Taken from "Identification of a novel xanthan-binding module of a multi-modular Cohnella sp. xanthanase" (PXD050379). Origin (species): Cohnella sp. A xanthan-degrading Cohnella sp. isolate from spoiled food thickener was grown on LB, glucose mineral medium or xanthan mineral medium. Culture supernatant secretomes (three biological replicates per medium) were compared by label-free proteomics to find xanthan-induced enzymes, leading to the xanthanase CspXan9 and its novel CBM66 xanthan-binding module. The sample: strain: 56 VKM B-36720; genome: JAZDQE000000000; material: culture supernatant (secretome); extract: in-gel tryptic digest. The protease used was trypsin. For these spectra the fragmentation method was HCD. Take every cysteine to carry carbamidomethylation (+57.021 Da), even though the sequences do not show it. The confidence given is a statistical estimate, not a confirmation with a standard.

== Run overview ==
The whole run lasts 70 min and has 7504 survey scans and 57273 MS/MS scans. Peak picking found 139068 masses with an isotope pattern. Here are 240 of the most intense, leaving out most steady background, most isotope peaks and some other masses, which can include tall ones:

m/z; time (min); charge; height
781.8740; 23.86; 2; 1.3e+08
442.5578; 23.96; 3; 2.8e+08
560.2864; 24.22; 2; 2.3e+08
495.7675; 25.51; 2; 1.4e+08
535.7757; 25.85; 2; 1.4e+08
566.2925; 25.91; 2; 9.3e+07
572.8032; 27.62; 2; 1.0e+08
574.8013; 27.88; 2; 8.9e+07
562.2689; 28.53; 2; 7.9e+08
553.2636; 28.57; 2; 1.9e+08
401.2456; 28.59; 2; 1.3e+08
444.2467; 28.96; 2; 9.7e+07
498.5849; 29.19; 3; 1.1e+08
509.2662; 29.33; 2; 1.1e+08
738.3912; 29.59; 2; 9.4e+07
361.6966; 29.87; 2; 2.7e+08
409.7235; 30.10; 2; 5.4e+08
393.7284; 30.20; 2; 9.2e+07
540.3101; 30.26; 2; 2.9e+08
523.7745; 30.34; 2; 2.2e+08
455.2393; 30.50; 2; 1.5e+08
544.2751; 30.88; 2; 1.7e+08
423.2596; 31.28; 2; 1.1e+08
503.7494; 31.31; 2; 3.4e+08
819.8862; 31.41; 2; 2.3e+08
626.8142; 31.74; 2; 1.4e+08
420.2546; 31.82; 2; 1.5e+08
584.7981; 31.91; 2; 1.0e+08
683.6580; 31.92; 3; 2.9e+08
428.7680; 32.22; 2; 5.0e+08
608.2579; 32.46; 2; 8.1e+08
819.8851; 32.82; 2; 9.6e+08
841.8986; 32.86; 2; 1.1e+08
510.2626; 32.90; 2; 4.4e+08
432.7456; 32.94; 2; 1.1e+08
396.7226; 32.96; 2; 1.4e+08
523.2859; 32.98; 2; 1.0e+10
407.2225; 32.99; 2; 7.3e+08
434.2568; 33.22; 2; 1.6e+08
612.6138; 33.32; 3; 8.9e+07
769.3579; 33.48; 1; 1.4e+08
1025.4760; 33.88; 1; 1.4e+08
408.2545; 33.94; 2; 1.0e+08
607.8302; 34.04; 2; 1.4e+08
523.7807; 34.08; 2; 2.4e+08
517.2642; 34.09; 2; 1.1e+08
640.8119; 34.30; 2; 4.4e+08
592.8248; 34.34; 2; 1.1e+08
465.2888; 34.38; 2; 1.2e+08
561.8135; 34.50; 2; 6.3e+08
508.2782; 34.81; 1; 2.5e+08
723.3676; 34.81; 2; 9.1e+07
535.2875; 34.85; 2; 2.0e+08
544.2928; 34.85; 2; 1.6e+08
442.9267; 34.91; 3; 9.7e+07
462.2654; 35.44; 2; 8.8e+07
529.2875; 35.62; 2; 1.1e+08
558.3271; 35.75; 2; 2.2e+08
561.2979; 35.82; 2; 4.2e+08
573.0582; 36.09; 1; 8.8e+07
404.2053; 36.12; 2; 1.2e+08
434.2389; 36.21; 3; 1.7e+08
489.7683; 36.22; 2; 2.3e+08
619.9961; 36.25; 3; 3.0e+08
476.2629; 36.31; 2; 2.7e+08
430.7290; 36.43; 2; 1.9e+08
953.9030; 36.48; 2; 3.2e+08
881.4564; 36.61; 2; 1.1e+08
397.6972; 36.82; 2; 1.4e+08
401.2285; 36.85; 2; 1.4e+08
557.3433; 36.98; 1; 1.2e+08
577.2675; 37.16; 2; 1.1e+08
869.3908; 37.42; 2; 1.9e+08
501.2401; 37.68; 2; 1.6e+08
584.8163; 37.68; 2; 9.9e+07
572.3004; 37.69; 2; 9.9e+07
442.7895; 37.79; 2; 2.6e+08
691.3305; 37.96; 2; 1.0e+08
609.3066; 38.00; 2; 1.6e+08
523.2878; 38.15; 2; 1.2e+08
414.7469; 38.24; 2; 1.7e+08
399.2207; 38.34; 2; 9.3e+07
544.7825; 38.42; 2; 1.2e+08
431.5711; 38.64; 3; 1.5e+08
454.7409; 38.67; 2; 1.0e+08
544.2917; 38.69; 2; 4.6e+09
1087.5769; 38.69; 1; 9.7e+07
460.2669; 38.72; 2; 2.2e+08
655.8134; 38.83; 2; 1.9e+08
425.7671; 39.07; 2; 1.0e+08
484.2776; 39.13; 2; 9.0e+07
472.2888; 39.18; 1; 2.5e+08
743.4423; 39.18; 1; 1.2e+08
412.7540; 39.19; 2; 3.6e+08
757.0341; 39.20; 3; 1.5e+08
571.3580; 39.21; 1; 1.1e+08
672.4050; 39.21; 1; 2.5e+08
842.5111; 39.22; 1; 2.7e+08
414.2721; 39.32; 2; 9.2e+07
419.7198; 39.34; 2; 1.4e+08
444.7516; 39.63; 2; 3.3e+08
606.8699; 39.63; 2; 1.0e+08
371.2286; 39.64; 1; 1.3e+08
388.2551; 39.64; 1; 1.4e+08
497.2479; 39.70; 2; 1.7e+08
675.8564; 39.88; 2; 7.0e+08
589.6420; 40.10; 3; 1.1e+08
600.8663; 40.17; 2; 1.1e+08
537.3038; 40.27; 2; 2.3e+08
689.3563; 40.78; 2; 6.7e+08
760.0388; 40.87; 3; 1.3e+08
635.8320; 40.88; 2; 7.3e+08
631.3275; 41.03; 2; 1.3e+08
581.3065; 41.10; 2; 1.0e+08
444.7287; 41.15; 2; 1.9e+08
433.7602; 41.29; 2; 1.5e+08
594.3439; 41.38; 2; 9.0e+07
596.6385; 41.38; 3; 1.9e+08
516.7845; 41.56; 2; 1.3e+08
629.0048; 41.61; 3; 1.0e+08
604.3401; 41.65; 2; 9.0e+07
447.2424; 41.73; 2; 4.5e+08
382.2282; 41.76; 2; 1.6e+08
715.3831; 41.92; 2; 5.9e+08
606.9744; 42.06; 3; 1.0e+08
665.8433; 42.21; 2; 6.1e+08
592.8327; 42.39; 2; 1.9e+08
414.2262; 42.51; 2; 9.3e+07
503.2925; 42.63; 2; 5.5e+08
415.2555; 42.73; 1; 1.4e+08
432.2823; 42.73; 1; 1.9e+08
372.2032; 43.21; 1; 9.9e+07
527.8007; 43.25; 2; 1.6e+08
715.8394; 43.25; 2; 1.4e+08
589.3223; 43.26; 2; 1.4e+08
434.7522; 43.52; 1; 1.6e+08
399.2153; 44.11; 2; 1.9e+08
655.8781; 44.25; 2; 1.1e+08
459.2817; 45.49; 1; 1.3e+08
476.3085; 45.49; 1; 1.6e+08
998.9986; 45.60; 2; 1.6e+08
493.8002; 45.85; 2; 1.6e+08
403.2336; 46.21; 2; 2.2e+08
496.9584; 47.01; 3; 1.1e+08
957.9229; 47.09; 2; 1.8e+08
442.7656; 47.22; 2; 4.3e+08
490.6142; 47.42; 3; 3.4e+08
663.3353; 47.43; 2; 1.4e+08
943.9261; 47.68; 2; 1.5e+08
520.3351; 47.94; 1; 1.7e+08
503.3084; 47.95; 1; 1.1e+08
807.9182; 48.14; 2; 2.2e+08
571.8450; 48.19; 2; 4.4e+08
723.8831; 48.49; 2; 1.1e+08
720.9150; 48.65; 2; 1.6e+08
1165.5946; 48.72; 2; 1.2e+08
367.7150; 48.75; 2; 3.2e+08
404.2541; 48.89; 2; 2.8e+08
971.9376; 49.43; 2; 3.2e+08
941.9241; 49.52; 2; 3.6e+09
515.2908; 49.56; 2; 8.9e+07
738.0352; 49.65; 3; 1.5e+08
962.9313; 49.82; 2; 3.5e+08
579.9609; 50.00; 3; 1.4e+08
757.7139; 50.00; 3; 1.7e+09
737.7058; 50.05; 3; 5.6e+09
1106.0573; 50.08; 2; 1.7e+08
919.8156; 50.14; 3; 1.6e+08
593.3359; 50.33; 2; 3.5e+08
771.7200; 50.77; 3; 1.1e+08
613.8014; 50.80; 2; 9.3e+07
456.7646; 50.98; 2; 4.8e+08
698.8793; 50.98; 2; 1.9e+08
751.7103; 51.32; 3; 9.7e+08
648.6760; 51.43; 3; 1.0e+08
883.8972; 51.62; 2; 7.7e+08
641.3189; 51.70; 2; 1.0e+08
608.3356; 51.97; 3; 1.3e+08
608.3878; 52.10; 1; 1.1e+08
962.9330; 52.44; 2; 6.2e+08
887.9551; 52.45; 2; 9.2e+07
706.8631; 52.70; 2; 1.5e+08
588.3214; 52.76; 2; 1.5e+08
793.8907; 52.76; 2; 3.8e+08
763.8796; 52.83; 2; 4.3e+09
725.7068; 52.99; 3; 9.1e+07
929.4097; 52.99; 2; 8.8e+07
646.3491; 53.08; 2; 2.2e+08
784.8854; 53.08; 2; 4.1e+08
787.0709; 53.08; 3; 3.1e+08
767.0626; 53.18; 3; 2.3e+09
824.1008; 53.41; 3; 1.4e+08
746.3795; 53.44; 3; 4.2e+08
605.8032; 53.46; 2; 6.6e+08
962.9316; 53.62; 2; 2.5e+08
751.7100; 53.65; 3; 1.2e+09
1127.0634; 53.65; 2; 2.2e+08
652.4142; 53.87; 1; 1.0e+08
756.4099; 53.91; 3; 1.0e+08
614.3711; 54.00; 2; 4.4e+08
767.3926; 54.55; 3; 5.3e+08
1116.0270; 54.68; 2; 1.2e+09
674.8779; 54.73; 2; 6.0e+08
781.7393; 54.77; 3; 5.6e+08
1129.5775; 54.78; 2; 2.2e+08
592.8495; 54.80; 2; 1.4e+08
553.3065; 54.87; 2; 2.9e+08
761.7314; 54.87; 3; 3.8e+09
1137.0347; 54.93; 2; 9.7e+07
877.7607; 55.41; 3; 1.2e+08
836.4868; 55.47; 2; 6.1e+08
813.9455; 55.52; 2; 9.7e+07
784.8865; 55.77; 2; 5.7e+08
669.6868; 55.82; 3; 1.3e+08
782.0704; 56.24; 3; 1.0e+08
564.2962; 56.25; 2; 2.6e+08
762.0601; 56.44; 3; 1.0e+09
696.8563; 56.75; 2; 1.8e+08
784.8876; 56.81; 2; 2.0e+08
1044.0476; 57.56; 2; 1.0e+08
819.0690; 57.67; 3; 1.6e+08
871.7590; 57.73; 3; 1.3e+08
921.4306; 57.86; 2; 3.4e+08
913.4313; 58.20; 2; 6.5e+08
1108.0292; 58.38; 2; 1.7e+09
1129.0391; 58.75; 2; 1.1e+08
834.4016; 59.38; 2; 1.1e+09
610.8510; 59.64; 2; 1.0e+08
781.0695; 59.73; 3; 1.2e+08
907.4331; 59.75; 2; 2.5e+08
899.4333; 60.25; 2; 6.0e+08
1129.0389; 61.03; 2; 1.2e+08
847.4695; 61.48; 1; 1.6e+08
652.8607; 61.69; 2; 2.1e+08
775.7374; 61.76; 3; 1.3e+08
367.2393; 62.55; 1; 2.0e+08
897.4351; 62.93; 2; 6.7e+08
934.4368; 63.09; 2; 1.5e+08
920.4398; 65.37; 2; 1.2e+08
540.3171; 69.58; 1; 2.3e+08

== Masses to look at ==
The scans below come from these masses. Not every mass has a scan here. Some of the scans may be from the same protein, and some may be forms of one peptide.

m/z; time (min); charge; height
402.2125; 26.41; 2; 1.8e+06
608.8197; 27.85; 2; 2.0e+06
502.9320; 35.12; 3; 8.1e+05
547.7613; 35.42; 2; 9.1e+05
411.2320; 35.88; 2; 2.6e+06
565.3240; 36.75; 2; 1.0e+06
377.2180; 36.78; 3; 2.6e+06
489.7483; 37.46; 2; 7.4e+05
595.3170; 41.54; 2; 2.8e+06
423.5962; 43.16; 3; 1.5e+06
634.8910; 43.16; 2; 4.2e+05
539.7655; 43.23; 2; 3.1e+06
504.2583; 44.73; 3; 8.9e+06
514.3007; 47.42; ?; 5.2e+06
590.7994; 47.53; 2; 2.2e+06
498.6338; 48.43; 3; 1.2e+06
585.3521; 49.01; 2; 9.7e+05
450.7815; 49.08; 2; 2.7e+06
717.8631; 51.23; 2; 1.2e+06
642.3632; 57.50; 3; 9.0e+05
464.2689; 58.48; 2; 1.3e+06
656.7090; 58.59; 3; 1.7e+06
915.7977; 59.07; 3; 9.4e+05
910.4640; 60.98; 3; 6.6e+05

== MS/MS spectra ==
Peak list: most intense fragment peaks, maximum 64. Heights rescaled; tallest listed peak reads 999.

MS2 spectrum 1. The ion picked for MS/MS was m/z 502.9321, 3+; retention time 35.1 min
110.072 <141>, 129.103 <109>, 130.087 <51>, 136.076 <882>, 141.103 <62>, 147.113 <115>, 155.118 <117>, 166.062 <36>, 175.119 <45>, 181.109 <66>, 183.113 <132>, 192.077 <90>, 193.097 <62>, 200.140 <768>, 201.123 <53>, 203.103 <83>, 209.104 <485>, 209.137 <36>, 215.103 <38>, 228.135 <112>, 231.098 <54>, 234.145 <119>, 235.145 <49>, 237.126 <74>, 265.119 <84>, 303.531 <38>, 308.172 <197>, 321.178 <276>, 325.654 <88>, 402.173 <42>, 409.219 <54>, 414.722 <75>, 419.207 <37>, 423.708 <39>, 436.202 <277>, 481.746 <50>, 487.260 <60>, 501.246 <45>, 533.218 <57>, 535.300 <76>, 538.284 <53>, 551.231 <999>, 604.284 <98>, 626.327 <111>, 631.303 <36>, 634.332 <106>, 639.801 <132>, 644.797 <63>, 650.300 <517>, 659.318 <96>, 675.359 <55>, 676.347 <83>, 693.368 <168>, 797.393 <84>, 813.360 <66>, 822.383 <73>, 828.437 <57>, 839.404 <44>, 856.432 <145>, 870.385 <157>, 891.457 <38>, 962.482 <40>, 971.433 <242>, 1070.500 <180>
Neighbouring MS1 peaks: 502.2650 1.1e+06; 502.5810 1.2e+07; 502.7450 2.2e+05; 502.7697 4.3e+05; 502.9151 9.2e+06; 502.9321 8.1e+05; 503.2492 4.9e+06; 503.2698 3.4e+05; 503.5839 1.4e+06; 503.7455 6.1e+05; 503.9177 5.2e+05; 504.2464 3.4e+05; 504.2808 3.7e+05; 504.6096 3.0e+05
Peak annotations: 175.119 -> y1; 203.103 -> a2; 231.098 -> b2; 481.746 -> y9^2; 538.284 -> y10^2; 631.303 -> y5-NH3; 891.457 -> y8; 962.482 -> y9
Peptide: TESIIAGSVCANKR at M+1
Confidence in the match: 45%
Next best: n/a
From: DUF3388 domain-containing protein (KB449_14295, A0ABT6TH20, Cohnella hashimotonis), if the peptide is right

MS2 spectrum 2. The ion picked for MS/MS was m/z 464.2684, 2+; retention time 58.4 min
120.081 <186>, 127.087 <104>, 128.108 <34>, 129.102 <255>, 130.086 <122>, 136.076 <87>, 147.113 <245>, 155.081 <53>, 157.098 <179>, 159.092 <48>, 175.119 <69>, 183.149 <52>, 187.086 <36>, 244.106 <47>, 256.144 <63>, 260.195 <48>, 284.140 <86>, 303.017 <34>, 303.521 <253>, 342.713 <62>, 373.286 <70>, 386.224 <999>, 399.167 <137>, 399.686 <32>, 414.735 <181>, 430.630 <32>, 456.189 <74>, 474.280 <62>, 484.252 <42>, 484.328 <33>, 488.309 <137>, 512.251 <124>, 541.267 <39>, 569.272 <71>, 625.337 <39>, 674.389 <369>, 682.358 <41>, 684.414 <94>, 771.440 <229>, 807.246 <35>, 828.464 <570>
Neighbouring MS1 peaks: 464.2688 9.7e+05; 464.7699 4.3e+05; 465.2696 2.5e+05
Peak annotations: 127.087 -> internal GP-CO; 129.102 -> a2; 130.086 -> y1-NH3; 147.113 -> y1; 155.081 -> internal GP; 157.098 -> b2; 159.092 -> W immonium; 256.144 -> internal PW-CO; 260.195 -> y2; 284.140 -> internal PW; 373.286 -> y3; 386.224 -> y6^2; 399.167 -> internal PWD; 414.735 -> y7^2; 456.189 -> internal GPWD; 488.309 -> y4; 512.251 -> internal PWDL; 625.337 -> internal PWDLL; 674.389 -> y5; 771.440 -> y6; 828.464 -> y7
Peptide: VGPWDLLK
Confidence in the match: 99%
Next best: n/a
From: ABC transporter ATP-binding protein (KB449_16180, A0ABT6TI80, Cohnella hashimotonis)

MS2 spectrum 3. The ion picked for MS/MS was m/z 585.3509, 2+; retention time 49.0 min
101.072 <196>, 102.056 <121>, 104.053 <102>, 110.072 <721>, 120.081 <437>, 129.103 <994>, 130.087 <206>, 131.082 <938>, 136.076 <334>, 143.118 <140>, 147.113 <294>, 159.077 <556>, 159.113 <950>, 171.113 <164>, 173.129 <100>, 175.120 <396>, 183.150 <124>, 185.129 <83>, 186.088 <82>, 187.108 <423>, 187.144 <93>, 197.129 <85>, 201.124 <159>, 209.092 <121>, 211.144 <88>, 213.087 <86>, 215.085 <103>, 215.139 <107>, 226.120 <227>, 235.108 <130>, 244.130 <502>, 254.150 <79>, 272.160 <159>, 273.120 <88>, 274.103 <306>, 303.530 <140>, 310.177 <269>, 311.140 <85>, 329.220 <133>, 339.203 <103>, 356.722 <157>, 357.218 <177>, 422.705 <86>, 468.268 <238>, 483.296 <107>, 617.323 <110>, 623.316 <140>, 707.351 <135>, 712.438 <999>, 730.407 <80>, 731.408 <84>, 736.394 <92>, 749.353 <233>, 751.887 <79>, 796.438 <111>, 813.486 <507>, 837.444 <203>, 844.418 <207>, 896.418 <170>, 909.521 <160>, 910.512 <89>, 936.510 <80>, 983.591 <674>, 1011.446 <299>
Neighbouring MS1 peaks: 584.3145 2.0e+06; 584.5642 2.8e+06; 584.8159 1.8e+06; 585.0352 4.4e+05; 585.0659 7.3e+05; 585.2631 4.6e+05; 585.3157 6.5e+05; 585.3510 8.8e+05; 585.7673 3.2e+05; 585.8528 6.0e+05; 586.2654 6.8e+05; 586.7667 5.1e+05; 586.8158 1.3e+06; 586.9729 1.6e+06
Peak annotations: no ion series assigned
Peptide: unknown

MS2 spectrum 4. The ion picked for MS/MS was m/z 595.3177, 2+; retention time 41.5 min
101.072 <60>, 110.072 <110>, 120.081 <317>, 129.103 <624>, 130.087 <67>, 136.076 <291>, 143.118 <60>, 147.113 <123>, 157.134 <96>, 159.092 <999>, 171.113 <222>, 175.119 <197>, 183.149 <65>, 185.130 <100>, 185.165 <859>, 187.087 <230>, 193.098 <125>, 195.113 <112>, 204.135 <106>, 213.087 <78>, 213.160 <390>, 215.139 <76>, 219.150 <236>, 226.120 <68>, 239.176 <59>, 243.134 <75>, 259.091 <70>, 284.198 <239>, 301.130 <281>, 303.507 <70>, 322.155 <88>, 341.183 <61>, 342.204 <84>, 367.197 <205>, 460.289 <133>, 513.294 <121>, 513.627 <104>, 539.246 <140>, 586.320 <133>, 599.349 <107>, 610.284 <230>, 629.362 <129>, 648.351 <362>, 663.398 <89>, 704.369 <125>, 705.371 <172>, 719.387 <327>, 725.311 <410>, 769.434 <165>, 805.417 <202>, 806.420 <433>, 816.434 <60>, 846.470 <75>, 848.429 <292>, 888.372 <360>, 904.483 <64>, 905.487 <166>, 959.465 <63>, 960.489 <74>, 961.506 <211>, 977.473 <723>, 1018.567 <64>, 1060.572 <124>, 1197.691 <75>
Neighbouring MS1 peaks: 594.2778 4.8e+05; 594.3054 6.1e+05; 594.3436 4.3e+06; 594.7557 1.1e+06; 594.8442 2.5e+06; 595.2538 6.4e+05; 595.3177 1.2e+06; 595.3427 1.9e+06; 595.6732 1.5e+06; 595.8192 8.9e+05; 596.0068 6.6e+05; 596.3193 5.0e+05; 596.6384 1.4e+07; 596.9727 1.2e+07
Peak annotations: 175.119 -> y1; 185.165 -> a2; 213.160 -> b2; 342.204 -> b3; 460.289 -> y4; 648.351 -> y6; 719.387 -> y7; 848.429 -> y8; 959.465 -> y9-H2O; 977.473 -> y9
Peptide: VIEEAGMSVVR
Confidence in the match: 99%
Next best: n/a
From: Methionine aminopeptidase (map, A0ABT6T9B9, Cohnella hashimotonis)

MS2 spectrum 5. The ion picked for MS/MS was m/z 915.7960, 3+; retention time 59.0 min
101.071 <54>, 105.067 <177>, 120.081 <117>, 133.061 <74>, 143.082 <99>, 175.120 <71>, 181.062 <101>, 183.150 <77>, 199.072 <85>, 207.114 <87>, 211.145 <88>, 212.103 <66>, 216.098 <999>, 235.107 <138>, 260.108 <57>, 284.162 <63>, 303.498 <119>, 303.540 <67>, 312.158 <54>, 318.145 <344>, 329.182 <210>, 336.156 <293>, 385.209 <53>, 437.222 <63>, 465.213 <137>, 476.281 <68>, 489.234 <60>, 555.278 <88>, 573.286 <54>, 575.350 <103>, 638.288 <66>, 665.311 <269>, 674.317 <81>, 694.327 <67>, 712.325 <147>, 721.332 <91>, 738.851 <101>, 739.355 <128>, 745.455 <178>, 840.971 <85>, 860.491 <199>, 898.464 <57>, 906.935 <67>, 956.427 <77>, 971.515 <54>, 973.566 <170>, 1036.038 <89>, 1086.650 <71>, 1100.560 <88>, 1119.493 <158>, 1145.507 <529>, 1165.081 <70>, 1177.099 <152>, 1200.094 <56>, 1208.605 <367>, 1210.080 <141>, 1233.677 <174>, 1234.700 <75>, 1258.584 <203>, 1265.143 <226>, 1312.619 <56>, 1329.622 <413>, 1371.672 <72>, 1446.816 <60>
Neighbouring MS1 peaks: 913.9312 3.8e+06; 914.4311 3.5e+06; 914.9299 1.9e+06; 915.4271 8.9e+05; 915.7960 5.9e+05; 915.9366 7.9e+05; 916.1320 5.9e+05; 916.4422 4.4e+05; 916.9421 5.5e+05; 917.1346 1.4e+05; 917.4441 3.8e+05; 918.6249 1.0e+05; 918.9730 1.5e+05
Peak annotations: 101.071 -> Q immonium; 120.081 -> F immonium; 175.120 -> y1; 199.072 -> b2-NH3; 216.098 -> b2; 312.158 -> b3-NH3; 329.182 -> b3; 385.209 -> internal DGIV; 476.281 -> y4; 575.350 -> y5; 745.455 -> y7; 840.971 -> y15^2; 860.491 -> y8; 971.515 -> y17^2; 973.566 -> y9; 1036.038 -> y18^2; 1086.650 -> y10; 1100.560 -> y19^2; 1165.081 -> y20^2; 1200.094 -> y21-NH3^2; 1208.605 -> y21^2; 1265.143 -> y22^2; 1446.816 -> y13
Peptide: SQLSEEEM(+15.99)NPHNVFIIDGIVSTIR at M+1
Confidence in the match: 98%
Next best: n/a
From: DUF3388 domain-containing protein (KB449_14295, A0ABT6TH20, Cohnella hashimotonis)

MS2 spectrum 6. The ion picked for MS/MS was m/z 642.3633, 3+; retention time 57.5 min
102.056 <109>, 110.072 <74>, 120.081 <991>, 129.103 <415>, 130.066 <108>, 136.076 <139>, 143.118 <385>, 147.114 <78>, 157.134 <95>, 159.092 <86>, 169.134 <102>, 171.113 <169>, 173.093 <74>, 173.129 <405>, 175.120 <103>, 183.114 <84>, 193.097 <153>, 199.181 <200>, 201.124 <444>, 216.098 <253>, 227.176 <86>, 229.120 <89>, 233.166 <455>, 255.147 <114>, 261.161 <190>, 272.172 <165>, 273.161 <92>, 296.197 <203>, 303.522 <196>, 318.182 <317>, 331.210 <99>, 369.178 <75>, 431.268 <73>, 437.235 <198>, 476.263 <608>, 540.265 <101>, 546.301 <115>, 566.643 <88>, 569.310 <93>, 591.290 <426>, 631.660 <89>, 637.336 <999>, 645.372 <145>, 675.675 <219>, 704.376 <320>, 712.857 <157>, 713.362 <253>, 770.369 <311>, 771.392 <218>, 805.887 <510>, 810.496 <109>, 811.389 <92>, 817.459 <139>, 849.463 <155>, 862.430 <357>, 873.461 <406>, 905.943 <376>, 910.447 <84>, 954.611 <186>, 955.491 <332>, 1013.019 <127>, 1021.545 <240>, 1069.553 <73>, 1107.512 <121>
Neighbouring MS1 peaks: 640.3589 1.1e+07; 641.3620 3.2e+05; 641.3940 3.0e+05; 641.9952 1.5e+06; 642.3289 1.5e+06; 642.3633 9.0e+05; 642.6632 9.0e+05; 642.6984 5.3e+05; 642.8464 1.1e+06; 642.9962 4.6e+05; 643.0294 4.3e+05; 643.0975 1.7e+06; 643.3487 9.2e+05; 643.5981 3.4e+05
Peak annotations: 102.056 -> E immonium; 175.120 -> y1; 255.147 -> b5-H2O^2; 437.235 -> y8^2; 546.301 -> y5; 645.372 -> y6; 810.496 -> b8; 873.461 -> y8
Peptide: LKPGMVLAIEPMVNLGSR
Confidence in the match: 90%
Next best: n/a
From: Methionine aminopeptidase (map, A0ABT6T9B9, Cohnella hashimotonis)

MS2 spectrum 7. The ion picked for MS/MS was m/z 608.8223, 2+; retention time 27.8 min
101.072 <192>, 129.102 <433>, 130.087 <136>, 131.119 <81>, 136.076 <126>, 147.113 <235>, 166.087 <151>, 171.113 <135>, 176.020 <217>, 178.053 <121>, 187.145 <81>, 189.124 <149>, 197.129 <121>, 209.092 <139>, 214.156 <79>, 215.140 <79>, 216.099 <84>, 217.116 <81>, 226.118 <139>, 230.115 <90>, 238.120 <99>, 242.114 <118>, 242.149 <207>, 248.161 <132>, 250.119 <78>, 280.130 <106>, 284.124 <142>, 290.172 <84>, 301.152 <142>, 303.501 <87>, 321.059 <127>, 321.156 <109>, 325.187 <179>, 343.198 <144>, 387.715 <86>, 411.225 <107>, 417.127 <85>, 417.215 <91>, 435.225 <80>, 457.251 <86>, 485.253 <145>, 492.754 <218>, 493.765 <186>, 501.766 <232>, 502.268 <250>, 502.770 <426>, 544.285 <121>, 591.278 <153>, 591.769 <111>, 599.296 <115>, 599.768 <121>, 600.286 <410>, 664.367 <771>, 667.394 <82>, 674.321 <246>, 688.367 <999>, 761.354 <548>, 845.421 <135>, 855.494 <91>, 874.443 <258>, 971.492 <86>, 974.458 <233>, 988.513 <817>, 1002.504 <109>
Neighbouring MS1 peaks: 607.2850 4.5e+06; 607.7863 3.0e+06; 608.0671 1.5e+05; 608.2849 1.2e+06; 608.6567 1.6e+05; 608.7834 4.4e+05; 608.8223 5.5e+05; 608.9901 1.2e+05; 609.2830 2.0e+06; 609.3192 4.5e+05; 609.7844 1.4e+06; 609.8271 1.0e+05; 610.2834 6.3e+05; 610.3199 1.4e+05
Peak annotations: 101.072 -> Q immonium; 187.145 -> a2; 197.129 -> b2-H2O; 215.140 -> b2; 325.187 -> b3-H2O; 343.198 -> b3; 492.754 -> y9-H2O^2; 599.296 -> y5-H2O; 674.321 -> y6; 761.354 -> y7; 874.443 -> y8; 1002.504 -> y9
Peptide: LTQLSGGEQQR
Confidence in the match: 90%
Next best: n/a
From: ABC transporter ATP-binding protein (KB449_16180, A0ABT6TI80, Cohnella hashimotonis)

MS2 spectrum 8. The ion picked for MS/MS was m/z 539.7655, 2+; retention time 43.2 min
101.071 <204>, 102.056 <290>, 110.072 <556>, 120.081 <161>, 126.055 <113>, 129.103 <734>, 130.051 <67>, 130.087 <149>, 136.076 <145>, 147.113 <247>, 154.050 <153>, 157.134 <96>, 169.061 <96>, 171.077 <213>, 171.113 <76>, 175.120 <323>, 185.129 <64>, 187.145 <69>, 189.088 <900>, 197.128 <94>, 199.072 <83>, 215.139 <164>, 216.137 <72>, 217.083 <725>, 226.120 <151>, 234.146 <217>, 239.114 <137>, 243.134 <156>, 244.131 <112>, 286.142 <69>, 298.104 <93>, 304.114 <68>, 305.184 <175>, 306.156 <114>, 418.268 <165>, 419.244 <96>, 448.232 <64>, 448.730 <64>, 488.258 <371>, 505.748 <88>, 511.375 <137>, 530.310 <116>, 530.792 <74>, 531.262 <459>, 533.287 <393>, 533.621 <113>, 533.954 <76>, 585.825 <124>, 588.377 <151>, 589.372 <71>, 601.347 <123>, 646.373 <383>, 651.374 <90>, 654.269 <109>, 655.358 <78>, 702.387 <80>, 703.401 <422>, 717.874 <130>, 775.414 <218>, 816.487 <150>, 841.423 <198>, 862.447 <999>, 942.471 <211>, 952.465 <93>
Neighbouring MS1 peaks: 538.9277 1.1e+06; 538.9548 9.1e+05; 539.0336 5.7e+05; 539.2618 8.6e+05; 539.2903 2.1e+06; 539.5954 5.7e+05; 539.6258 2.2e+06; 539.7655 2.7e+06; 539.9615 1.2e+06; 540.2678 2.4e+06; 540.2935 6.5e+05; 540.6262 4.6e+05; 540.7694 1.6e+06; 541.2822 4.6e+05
Peak annotations: 102.056 -> E immonium; 175.120 -> y1; 189.088 -> a2; 199.072 -> b2-H2O; 217.083 -> b2; 304.114 -> b3; 306.156 -> y2; 419.244 -> y3; 533.287 -> y4; 646.373 -> y5; 775.414 -> y6; 862.447 -> y7
Peptide: SESELNLMR
Confidence in the match: 99%
Next best: n/a
From: Methionine aminopeptidase (map, A0ABT6T9B9, Cohnella hashimotonis)

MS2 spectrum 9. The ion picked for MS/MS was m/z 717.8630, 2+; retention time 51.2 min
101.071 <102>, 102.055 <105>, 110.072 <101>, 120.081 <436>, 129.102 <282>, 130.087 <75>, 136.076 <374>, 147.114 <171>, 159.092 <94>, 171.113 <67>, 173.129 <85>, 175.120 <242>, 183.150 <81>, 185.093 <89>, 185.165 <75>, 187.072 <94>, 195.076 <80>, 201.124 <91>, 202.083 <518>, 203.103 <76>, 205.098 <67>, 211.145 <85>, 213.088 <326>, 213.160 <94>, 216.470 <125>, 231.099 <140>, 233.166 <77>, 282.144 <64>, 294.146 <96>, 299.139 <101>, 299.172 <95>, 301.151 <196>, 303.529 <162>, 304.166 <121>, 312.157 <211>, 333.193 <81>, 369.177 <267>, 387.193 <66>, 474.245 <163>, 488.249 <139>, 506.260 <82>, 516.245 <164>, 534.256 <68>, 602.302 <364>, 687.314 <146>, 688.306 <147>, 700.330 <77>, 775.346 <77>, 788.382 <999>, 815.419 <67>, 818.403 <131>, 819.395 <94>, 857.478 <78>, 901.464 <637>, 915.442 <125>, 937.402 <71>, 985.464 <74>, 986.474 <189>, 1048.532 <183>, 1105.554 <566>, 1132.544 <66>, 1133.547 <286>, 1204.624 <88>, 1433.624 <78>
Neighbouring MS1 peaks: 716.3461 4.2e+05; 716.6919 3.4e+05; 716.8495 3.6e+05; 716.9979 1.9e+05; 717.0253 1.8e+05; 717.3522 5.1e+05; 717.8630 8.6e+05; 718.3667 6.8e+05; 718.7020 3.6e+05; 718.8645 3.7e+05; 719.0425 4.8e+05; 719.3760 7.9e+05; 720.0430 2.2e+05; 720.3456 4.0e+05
Peak annotations: 101.071 -> Q immonium; 102.055 -> a1; 120.081 -> F immonium; 159.092 -> W immonium; 173.129 -> internal TV-CO; 175.120 -> y1; 201.124 -> internal TV; 203.103 -> a2; 205.098 -> internal GF; 213.088 -> b2-H2O; 231.099 -> b2; 304.166 -> internal VGF; 312.157 -> b3-H2O; 369.177 -> b4-H2O; 387.193 -> b4; 474.245 -> y4; 506.260 -> a5; 516.245 -> b5-H2O; 534.256 -> b5; 602.302 -> y5; 788.382 -> y6; 815.419 -> b7-H2O; 901.464 -> y7; 1048.532 -> y8; 1105.554 -> y9; 1204.624 -> y10
Peptide: ETVGFIWQNNAR
Confidence in the match: 99%
Next best: n/a
From: ABC transporter ATP-binding protein (KB449_16180, A0ABT6TI80, Cohnella hashimotonis)

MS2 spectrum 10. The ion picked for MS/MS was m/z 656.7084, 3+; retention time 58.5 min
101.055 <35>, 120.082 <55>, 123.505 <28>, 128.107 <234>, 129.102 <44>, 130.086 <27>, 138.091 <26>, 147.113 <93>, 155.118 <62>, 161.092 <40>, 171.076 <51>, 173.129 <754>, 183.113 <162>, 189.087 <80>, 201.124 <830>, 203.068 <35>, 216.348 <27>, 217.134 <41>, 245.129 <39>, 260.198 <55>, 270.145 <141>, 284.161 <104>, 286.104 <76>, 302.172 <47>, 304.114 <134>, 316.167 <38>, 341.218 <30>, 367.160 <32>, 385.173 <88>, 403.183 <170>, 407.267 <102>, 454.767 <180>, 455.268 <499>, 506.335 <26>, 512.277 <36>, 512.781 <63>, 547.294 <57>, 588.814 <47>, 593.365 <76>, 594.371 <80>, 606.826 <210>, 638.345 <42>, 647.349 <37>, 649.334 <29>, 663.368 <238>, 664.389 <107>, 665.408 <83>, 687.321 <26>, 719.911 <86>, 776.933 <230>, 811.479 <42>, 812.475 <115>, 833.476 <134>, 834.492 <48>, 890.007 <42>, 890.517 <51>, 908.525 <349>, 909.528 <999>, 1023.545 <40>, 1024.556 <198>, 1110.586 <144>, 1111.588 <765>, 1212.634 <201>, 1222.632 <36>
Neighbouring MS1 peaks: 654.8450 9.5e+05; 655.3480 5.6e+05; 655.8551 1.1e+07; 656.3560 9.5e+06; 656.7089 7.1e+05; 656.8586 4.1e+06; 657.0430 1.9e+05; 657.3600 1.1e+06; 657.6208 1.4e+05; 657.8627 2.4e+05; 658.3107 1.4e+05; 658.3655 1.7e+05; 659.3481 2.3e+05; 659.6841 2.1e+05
Peak annotations: 161.092 -> a2; 171.076 -> b2-H2O; 189.087 -> b2; 284.161 -> b3-H2O; 302.172 -> b3; 512.277 -> b5-NH3; 606.826 -> y12^2; 663.368 -> y13^2; 719.911 -> y14^2; 776.933 -> y15^2; 833.476 -> y16^2; 890.007 -> y17^2; 890.517 -> y17^2 M+1; 1212.634 -> y12
Peptide: STLLNILGGLDRPSAGQVR at M+1
Confidence in the match: 90%
Next best: n/a
From: ABC transporter ATP-binding protein (KB449_16180, A0ABT6TI80, Cohnella hashimotonis)

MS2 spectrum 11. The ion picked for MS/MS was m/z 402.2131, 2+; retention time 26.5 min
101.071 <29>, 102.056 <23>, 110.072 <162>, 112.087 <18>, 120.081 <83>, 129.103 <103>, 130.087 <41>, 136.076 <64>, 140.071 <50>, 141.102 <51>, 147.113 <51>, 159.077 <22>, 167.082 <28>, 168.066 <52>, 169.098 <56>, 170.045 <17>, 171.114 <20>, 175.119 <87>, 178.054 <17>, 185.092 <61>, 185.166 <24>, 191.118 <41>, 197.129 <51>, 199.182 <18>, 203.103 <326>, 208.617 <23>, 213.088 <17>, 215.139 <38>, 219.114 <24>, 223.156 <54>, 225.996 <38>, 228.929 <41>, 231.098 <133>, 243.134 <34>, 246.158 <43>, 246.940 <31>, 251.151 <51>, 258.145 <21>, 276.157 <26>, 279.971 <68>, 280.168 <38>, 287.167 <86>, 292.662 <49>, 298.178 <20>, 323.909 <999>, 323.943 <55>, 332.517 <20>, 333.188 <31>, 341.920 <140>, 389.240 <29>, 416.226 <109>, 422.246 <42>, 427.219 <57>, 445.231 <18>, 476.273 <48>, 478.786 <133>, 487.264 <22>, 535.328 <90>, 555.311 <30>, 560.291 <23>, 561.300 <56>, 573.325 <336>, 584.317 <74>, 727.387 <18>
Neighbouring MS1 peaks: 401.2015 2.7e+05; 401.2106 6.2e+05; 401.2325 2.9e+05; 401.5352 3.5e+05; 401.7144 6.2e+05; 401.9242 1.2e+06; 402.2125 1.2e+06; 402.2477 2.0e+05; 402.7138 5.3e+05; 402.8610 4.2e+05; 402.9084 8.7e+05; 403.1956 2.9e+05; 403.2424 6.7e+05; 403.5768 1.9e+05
Peak annotations: no ion series assigned
Peptide: unassigned

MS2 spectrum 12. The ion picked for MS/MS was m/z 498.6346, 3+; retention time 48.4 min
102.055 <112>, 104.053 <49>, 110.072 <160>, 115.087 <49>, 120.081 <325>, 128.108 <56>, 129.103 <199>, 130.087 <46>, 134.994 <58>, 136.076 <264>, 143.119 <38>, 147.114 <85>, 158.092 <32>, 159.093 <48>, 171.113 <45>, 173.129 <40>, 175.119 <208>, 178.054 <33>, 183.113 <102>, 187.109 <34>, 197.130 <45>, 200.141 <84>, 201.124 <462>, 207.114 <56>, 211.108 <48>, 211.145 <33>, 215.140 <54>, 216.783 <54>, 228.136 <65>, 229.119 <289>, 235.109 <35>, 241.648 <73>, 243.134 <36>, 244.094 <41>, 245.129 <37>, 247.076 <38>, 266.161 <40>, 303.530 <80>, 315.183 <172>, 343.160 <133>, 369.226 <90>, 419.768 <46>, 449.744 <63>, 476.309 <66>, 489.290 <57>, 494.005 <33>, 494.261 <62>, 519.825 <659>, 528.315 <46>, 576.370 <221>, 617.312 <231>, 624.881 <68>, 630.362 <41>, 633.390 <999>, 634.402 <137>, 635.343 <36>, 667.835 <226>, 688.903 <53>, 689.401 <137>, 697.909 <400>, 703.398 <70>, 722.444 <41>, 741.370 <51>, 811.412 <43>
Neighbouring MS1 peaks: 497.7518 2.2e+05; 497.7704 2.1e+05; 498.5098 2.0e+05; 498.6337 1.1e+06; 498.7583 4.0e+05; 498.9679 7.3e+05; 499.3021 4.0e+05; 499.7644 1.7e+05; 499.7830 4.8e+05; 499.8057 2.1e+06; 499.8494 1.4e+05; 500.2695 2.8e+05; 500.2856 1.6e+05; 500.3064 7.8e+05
Peak annotations: 102.055 -> E immonium; 158.092 -> y1-NH3; 175.119 -> y1; 197.130 -> internal TL-H2O; 200.141 -> internal NI-CO; 201.124 -> a2; 211.108 -> b2-H2O; 215.140 -> internal TL; 228.136 -> internal NI; 229.119 -> b2; 244.094 -> internal EN; 343.160 -> b3; 369.226 -> y3; 419.768 -> y7^2; 476.309 -> y8^2; 519.825 -> y9^2; 576.370 -> y10^2; 624.881 -> y11-NH3^2; 633.390 -> y11^2; 688.903 -> y12-H2O^2; 689.401 -> y12-NH3^2; 697.909 -> y12^2
Peptide: VENISIVTLRPPR
Confidence in the match: 99%
Next best: n/a
From: DUF3388 domain-containing protein (KB449_14295, A0ABT6TH20, Cohnella hashimotonis)

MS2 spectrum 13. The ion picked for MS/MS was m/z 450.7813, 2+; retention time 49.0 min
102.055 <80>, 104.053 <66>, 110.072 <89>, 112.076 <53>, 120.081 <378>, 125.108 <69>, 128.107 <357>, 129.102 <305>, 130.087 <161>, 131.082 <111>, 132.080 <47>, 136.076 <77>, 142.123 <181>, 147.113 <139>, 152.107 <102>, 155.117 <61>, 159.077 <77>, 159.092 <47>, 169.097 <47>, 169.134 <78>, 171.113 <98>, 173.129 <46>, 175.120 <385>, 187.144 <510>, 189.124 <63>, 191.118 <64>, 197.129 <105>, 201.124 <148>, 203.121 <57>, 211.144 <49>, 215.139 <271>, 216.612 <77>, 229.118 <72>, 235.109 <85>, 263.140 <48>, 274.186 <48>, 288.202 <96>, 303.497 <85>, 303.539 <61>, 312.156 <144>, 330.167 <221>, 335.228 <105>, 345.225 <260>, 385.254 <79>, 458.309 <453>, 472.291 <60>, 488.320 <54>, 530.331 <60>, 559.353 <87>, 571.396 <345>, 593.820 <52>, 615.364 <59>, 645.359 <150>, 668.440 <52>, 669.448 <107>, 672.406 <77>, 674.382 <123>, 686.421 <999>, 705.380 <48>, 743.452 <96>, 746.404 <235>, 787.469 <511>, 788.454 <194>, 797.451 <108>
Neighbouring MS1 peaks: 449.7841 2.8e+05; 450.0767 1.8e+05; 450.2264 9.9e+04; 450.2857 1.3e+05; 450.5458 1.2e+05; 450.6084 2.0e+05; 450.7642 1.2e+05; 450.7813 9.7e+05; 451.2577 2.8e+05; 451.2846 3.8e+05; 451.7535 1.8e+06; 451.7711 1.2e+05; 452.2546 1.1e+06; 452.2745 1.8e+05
Peak annotations: 171.113 -> internal AV; 175.120 -> y1; 187.144 -> a2; 197.129 -> b2-H2O; 201.124 -> internal DI-CO; 215.139 -> b2; 229.118 -> internal DI; 274.186 -> y2; 312.156 -> b3-H2O; 330.167 -> b3; 345.225 -> y3; 458.309 -> y4; 571.396 -> y5; 686.421 -> y6; 787.469 -> y7
Peptide: LTDILAVR
Confidence in the match: 99%
Next best: n/a
From: DUF3388 domain-containing protein (KB449_14295, A0ABT6TH20, Cohnella hashimotonis)

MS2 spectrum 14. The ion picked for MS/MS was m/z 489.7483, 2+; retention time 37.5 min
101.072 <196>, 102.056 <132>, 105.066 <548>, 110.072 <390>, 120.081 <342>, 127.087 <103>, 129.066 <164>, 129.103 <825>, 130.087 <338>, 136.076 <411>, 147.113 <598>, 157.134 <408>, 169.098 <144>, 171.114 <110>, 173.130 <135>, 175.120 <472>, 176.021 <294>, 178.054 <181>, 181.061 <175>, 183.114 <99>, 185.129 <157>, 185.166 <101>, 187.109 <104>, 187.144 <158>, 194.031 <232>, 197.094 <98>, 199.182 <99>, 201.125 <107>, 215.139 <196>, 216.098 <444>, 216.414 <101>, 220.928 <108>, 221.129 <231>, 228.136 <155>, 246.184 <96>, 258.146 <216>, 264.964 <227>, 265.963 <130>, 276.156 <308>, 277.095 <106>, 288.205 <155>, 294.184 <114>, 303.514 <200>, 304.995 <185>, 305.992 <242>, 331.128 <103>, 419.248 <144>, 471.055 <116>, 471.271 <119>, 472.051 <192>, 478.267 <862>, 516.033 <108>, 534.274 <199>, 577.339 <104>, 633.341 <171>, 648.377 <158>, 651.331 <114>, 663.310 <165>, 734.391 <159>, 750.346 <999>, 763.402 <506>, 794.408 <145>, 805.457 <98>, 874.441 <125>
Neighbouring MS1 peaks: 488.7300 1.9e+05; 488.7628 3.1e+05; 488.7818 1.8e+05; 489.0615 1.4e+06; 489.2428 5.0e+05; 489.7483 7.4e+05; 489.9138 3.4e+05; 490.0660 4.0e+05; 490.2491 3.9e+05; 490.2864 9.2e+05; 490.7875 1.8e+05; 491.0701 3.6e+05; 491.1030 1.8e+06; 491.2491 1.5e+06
Peak annotations: 101.072 -> Q immonium; 120.081 -> F immonium; 129.103 -> y1-H2O; 130.087 -> y1-NH3; 147.113 -> y1; 216.098 -> b2; 294.184 -> y2; 331.128 -> b3; 478.267 -> y4; 577.339 -> y5; 648.377 -> y6; 763.402 -> y7; 874.441 -> y8-NH3
Peptide: SQDAVPSFK
Confidence in the match: 99%
Next best: n/a
From: Methionine aminopeptidase (map, A0ABT6T9B9, Cohnella hashimotonis)

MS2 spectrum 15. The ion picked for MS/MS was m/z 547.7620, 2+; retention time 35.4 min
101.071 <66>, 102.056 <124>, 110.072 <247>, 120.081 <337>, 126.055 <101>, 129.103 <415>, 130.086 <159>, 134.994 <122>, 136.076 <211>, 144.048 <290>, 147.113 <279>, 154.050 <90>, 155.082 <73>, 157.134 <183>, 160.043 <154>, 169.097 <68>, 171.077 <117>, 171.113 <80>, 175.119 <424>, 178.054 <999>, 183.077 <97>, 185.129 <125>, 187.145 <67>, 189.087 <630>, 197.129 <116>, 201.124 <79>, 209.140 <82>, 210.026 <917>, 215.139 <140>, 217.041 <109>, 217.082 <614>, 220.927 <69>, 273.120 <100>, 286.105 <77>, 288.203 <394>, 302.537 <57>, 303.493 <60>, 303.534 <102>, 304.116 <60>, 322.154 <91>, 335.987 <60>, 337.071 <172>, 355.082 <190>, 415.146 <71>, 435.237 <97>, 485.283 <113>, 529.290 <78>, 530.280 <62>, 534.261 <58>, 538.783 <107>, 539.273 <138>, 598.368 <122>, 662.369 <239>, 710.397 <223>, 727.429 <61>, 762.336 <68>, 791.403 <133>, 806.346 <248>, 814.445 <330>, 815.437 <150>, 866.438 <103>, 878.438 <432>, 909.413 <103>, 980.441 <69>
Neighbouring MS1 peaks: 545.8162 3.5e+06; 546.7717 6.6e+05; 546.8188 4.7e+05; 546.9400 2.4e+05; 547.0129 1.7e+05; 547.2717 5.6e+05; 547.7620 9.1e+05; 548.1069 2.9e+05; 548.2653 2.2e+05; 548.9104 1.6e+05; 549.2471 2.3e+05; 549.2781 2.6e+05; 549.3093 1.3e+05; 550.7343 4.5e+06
Against scan 8, the neutral mass is about 15.99 Da heavier. The peaks in common include scan 8's b2, b3 and y1. Moved by the same mass: scan 8's y2 to 322.154, y3 to 435.237, y5 to 662.369, y6 to 791.403, y7 to 878.438.
Peak annotations: 102.056 -> E immonium; 175.119 -> y1; 189.087 -> a2; 217.082 -> b2; 286.105 -> b3-H2O; 304.116 -> b3; 322.154 -> y2; 415.146 -> b4-H2O; 435.237 -> y3; 485.283 -> y4-CH4SO; 598.368 -> y5-CH4SO; 662.369 -> y5; 791.403 -> y6; 814.445 -> y7-CH4SO; 878.438 -> y7
Peptide: SESELNLM(+15.99)R
Confidence in the match: 99%
Next best: n/a
From: Methionine aminopeptidase (map, A0ABT6T9B9, Cohnella hashimotonis)

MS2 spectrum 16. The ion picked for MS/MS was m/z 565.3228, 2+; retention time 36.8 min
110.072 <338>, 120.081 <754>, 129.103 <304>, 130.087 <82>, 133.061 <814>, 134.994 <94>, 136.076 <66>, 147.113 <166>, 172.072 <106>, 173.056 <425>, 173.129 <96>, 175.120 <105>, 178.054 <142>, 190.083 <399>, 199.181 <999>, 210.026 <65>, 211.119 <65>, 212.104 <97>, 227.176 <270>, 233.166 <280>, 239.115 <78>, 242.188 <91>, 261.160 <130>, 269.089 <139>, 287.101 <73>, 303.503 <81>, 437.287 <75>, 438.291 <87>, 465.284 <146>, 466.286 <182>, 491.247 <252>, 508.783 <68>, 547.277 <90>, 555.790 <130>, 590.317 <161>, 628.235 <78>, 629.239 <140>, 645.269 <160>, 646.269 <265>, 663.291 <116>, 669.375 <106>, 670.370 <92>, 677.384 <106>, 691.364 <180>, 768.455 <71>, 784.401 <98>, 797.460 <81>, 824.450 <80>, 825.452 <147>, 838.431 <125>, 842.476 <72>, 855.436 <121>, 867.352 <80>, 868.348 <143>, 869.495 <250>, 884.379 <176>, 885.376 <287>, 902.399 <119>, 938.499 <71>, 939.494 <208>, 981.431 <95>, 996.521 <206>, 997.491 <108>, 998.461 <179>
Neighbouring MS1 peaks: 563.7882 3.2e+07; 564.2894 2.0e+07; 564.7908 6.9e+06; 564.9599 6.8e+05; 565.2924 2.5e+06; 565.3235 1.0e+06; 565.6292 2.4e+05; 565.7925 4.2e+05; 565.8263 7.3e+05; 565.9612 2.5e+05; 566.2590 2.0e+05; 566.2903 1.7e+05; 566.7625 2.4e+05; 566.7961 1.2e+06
Peak annotations: 110.072 -> H immonium; 120.081 -> F immonium; 129.103 -> y1-H2O; 130.087 -> y1-NH3; 147.113 -> y1; 233.166 -> a2; 261.160 -> b2; 508.783 -> y9^2; 669.375 -> y6; 768.455 -> y7; 869.495 -> y8
Peptide: LFTVSHGIQK
Confidence in the match: 90%
Next best: n/a
From: Methionine aminopeptidase (map, A0ABT6T9B9, Cohnella hashimotonis)

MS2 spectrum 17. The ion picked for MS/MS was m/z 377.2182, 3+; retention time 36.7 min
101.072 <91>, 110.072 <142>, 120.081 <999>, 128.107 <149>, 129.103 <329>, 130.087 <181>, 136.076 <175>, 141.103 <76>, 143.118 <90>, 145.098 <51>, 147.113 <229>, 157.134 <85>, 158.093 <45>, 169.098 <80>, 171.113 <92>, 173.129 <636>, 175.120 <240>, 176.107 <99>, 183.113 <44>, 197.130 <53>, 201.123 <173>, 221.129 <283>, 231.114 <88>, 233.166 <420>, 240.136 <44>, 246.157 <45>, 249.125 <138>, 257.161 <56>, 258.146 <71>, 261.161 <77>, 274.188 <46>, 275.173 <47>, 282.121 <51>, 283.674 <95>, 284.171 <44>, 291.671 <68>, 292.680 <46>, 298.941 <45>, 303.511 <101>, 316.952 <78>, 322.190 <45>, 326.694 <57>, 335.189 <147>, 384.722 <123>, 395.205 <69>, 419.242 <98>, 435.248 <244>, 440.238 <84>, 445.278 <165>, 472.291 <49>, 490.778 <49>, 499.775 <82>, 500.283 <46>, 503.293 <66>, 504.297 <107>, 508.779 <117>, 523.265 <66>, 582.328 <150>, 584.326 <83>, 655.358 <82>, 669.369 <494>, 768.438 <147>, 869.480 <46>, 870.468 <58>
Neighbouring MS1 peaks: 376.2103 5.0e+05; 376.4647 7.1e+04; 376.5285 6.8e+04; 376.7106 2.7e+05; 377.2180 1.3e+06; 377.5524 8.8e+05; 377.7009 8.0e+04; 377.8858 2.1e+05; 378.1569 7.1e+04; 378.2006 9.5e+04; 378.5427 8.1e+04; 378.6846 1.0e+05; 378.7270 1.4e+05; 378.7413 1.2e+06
Same neutral mass as scan 16, at another charge and at about the same time. Shared peaks include scan 16's b2, y1, y6, y7, y8 and y9^2.
Peak annotations: 101.072 -> Q immonium; 110.072 -> H immonium; 120.081 -> F immonium; 129.103 -> y1-H2O; 130.087 -> y1-NH3; 143.118 -> internal GI-CO; 147.113 -> y1; 171.113 -> internal GI; 173.129 -> internal TV-CO; 183.113 -> internal TV-H2O; 201.123 -> internal TV; 221.129 -> internal FT-CO; 231.114 -> internal FT-H2O; 233.166 -> a2; 249.125 -> internal FT; 257.161 -> y2-H2O; 258.146 -> y2-NH3; 261.161 -> b2; 275.173 -> y2; 282.121 -> internal SHG; 291.671 -> y5^2; 335.189 -> y6^2; 384.722 -> y7^2; 395.205 -> internal SHGI; 419.242 -> b8-H2O^2; 435.248 -> y8^2; 445.278 -> y4; 499.775 -> y9-H2O^2; 508.779 -> y9^2; 669.369 -> y6; 768.438 -> y7; 869.480 -> y8
Peptide: LFTVSHGIQK
Confidence in the match: 99%
Next best: n/a
From: Methionine aminopeptidase (map, A0ABT6T9B9, Cohnella hashimotonis)

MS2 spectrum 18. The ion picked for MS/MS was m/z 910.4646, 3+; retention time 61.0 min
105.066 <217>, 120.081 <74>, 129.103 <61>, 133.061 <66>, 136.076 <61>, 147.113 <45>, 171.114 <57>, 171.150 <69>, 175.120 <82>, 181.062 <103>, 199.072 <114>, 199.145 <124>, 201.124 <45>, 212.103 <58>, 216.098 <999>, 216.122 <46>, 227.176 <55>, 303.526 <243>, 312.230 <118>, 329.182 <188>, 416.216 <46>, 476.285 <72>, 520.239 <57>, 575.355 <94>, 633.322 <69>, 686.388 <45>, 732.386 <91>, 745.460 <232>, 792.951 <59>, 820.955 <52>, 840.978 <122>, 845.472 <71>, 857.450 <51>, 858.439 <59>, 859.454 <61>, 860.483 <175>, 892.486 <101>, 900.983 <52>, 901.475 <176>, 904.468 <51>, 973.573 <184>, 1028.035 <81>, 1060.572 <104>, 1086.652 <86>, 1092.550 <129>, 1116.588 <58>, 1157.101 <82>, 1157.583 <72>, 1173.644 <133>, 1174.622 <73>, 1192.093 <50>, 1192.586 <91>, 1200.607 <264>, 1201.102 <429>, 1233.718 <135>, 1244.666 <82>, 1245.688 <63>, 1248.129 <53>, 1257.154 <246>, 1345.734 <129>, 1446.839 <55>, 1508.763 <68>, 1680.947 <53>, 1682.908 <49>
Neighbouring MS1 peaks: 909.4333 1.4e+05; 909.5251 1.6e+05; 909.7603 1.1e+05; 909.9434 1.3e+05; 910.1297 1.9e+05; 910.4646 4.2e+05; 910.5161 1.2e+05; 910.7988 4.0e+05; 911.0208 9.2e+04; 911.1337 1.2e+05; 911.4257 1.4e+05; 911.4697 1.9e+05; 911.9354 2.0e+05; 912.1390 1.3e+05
Peak annotations: 120.081 -> F immonium; 171.114 -> internal GI; 175.120 -> y1; 199.072 -> b2-NH3; 201.124 -> internal LS; 212.103 -> internal NP; 216.098 -> b2; 227.176 -> internal II; 329.182 -> b3; 416.216 -> b4; 476.285 -> y4; 575.355 -> y5; 745.460 -> y7; 840.978 -> y15^2; 860.483 -> y8; 973.573 -> y9; 1028.035 -> y18^2; 1086.652 -> y10; 1092.550 -> y19^2; 1157.101 -> y20^2; 1192.093 -> y21-NH3^2; 1192.586 -> y21-NH3^2 M+1; 1200.607 -> y21^2; 1201.102 -> y21^2 M+1; 1233.718 -> y11; 1248.129 -> y22-H2O^2; 1257.154 -> y22^2; 1446.839 -> y13; 1680.947 -> y15
Peptide: SQLSEEEMNPHNVFIIDGIVSTIR at M+1
Confidence in the match: 99%
Next best: n/a
From: DUF3388 domain-containing protein (KB449_14295, A0ABT6TH20, Cohnella hashimotonis)

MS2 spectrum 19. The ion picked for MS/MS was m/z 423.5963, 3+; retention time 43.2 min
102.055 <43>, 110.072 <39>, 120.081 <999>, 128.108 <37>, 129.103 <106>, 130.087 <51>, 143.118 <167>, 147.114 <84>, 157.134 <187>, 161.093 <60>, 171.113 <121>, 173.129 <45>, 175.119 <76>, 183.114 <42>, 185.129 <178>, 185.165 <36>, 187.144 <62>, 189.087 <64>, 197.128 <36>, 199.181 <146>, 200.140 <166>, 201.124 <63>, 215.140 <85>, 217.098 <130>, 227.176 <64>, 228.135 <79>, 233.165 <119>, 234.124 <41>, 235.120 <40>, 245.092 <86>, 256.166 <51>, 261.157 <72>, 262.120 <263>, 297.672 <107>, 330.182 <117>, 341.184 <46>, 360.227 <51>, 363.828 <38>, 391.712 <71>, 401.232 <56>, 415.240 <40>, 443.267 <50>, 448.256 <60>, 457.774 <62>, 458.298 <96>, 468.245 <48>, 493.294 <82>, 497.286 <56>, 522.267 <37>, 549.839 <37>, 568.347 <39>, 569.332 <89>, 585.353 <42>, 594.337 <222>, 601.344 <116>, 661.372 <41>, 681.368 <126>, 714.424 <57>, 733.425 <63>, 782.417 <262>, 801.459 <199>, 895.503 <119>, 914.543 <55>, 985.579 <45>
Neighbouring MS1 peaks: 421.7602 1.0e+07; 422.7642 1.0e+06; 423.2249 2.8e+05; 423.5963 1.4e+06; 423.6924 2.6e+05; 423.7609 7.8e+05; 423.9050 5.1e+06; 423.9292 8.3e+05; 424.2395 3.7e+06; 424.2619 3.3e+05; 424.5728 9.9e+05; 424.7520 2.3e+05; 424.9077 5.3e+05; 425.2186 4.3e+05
Peak annotations: 129.103 -> y1-H2O; 130.087 -> y1-NH3; 143.118 -> a2; 147.114 -> y1; 171.113 -> b2; 401.232 -> y7^2; 457.774 -> y8^2; 493.294 -> y9^2; 497.286 -> y4-NH3; 549.839 -> y10^2; 585.353 -> y11^2; 601.344 -> y5; 714.424 -> y6; 801.459 -> y7; 914.543 -> y8; 985.579 -> y9
Peptide: VAIAISLSNRPK
Confidence in the match: 99%
Next best: n/a
From: ABC transporter ATP-binding protein (KB449_16180, A0ABT6TI80, Cohnella hashimotonis)

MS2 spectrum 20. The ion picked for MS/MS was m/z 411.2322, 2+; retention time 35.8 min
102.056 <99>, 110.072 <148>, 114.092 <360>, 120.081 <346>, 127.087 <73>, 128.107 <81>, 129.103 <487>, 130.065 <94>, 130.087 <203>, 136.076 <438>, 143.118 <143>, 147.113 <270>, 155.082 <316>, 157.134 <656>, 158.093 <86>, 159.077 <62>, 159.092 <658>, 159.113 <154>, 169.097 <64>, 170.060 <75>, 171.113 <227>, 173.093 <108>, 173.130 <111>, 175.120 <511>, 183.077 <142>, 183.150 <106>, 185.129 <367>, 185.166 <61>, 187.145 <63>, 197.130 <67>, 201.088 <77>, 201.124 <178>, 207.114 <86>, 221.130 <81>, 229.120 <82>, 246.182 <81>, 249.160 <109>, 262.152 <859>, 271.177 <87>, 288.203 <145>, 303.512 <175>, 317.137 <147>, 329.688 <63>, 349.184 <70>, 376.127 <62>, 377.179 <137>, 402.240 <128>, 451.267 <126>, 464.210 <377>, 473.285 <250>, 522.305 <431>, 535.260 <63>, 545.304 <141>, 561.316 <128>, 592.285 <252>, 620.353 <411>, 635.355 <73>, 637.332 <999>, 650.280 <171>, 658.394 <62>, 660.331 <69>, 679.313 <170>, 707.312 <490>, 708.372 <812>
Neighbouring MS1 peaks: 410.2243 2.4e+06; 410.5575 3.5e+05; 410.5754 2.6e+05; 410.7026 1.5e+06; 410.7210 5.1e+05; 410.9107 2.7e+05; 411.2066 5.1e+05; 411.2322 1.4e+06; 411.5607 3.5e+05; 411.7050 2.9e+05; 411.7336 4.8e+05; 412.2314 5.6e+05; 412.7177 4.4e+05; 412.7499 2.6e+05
Peak annotations: 136.076 -> Y immonium; 157.134 -> a2; 158.093 -> y1-NH3; 175.120 -> y1; 185.129 -> b2; 271.177 -> y2-NH3; 288.203 -> y2; 451.267 -> y3; 522.305 -> y4; 637.332 -> y5; 708.372 -> y6
Peptide: IADAYIR
Confidence in the match: 98%
Next best: n/a
From: Methionine aminopeptidase (map, A0ABT6T9B9, Cohnella hashimotonis)

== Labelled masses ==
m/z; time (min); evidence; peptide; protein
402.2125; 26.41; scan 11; no label; -
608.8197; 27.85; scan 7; LTQLSGGEQQR; ABC transporter ATP-binding protein (A0ABT6TI80)
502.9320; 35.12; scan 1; TESIIAGSVCANKR at M+1 (only a guess); DUF3388 domain-containing protein (A0ABT6TH20), if the peptide is right
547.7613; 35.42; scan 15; SESELNLM(+15.99)R; map
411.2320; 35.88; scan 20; IADAYIR; map
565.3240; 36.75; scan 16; LFTVSHGIQK; map
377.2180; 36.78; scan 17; LFTVSHGIQK; map
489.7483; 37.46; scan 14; SQDAVPSFK; map
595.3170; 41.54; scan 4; VIEEAGMSVVR; map
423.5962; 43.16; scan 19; VAIAISLSNRPK; ABC transporter ATP-binding protein (A0ABT6TI80)
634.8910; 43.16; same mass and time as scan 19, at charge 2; VAIAISLSNRPK; ABC transporter ATP-binding protein (A0ABT6TI80)
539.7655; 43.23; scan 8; SESELNLMR; map
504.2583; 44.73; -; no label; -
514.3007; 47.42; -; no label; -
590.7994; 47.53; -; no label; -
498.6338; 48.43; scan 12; VENISIVTLRPPR; DUF3388 domain-containing protein (A0ABT6TH20)
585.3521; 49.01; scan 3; no label; -
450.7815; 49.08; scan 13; LTDILAVR; DUF3388 domain-containing protein (A0ABT6TH20)
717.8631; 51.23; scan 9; ETVGFIWQNNAR; ABC transporter ATP-binding protein (A0ABT6TI80)
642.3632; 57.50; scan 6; LKPGMVLAIEPMVNLGSR; map
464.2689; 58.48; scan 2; VGPWDLLK; ABC transporter ATP-binding protein (A0ABT6TI80)
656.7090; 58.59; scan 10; STLLNILGGLDRPSAGQVR at M+1; ABC transporter ATP-binding protein (A0ABT6TI80)
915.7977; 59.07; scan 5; SQLSEEEM(+15.99)NPHNVFIIDGIVSTIR at M+1; DUF3388 domain-containing protein (A0ABT6TH20)
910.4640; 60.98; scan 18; SQLSEEEMNPHNVFIIDGIVSTIR at M+1; DUF3388 domain-containing protein (A0ABT6TH20)

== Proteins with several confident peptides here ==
- Scans 2, 7, 9, 10 and 19: 5 peptides of ABC transporter ATP-binding protein (KB449_16180, A0ABT6TI80, Cohnella hashimotonis). These scans cover residues 45-71, 83-94 and 138-160 of its 295 residues.
- Scans 4, 6, 8, 14, 15, 16, 17 and 20: 6 peptides of Methionine aminopeptidase (map, A0ABT6T9B9, Cohnella hashimotonis). These scans cover residues 6-14, 43-58, 143-163 and 192-209 of its 250 residues.
- Scans 5, 12, 13 and 18: 3 peptides of DUF3388 domain-containing protein (KB449_14295, A0ABT6TH20, Cohnella hashimotonis). These scans cover residues 67-87 and 167-190 of its 256 residues. Scan 1 may belong here too.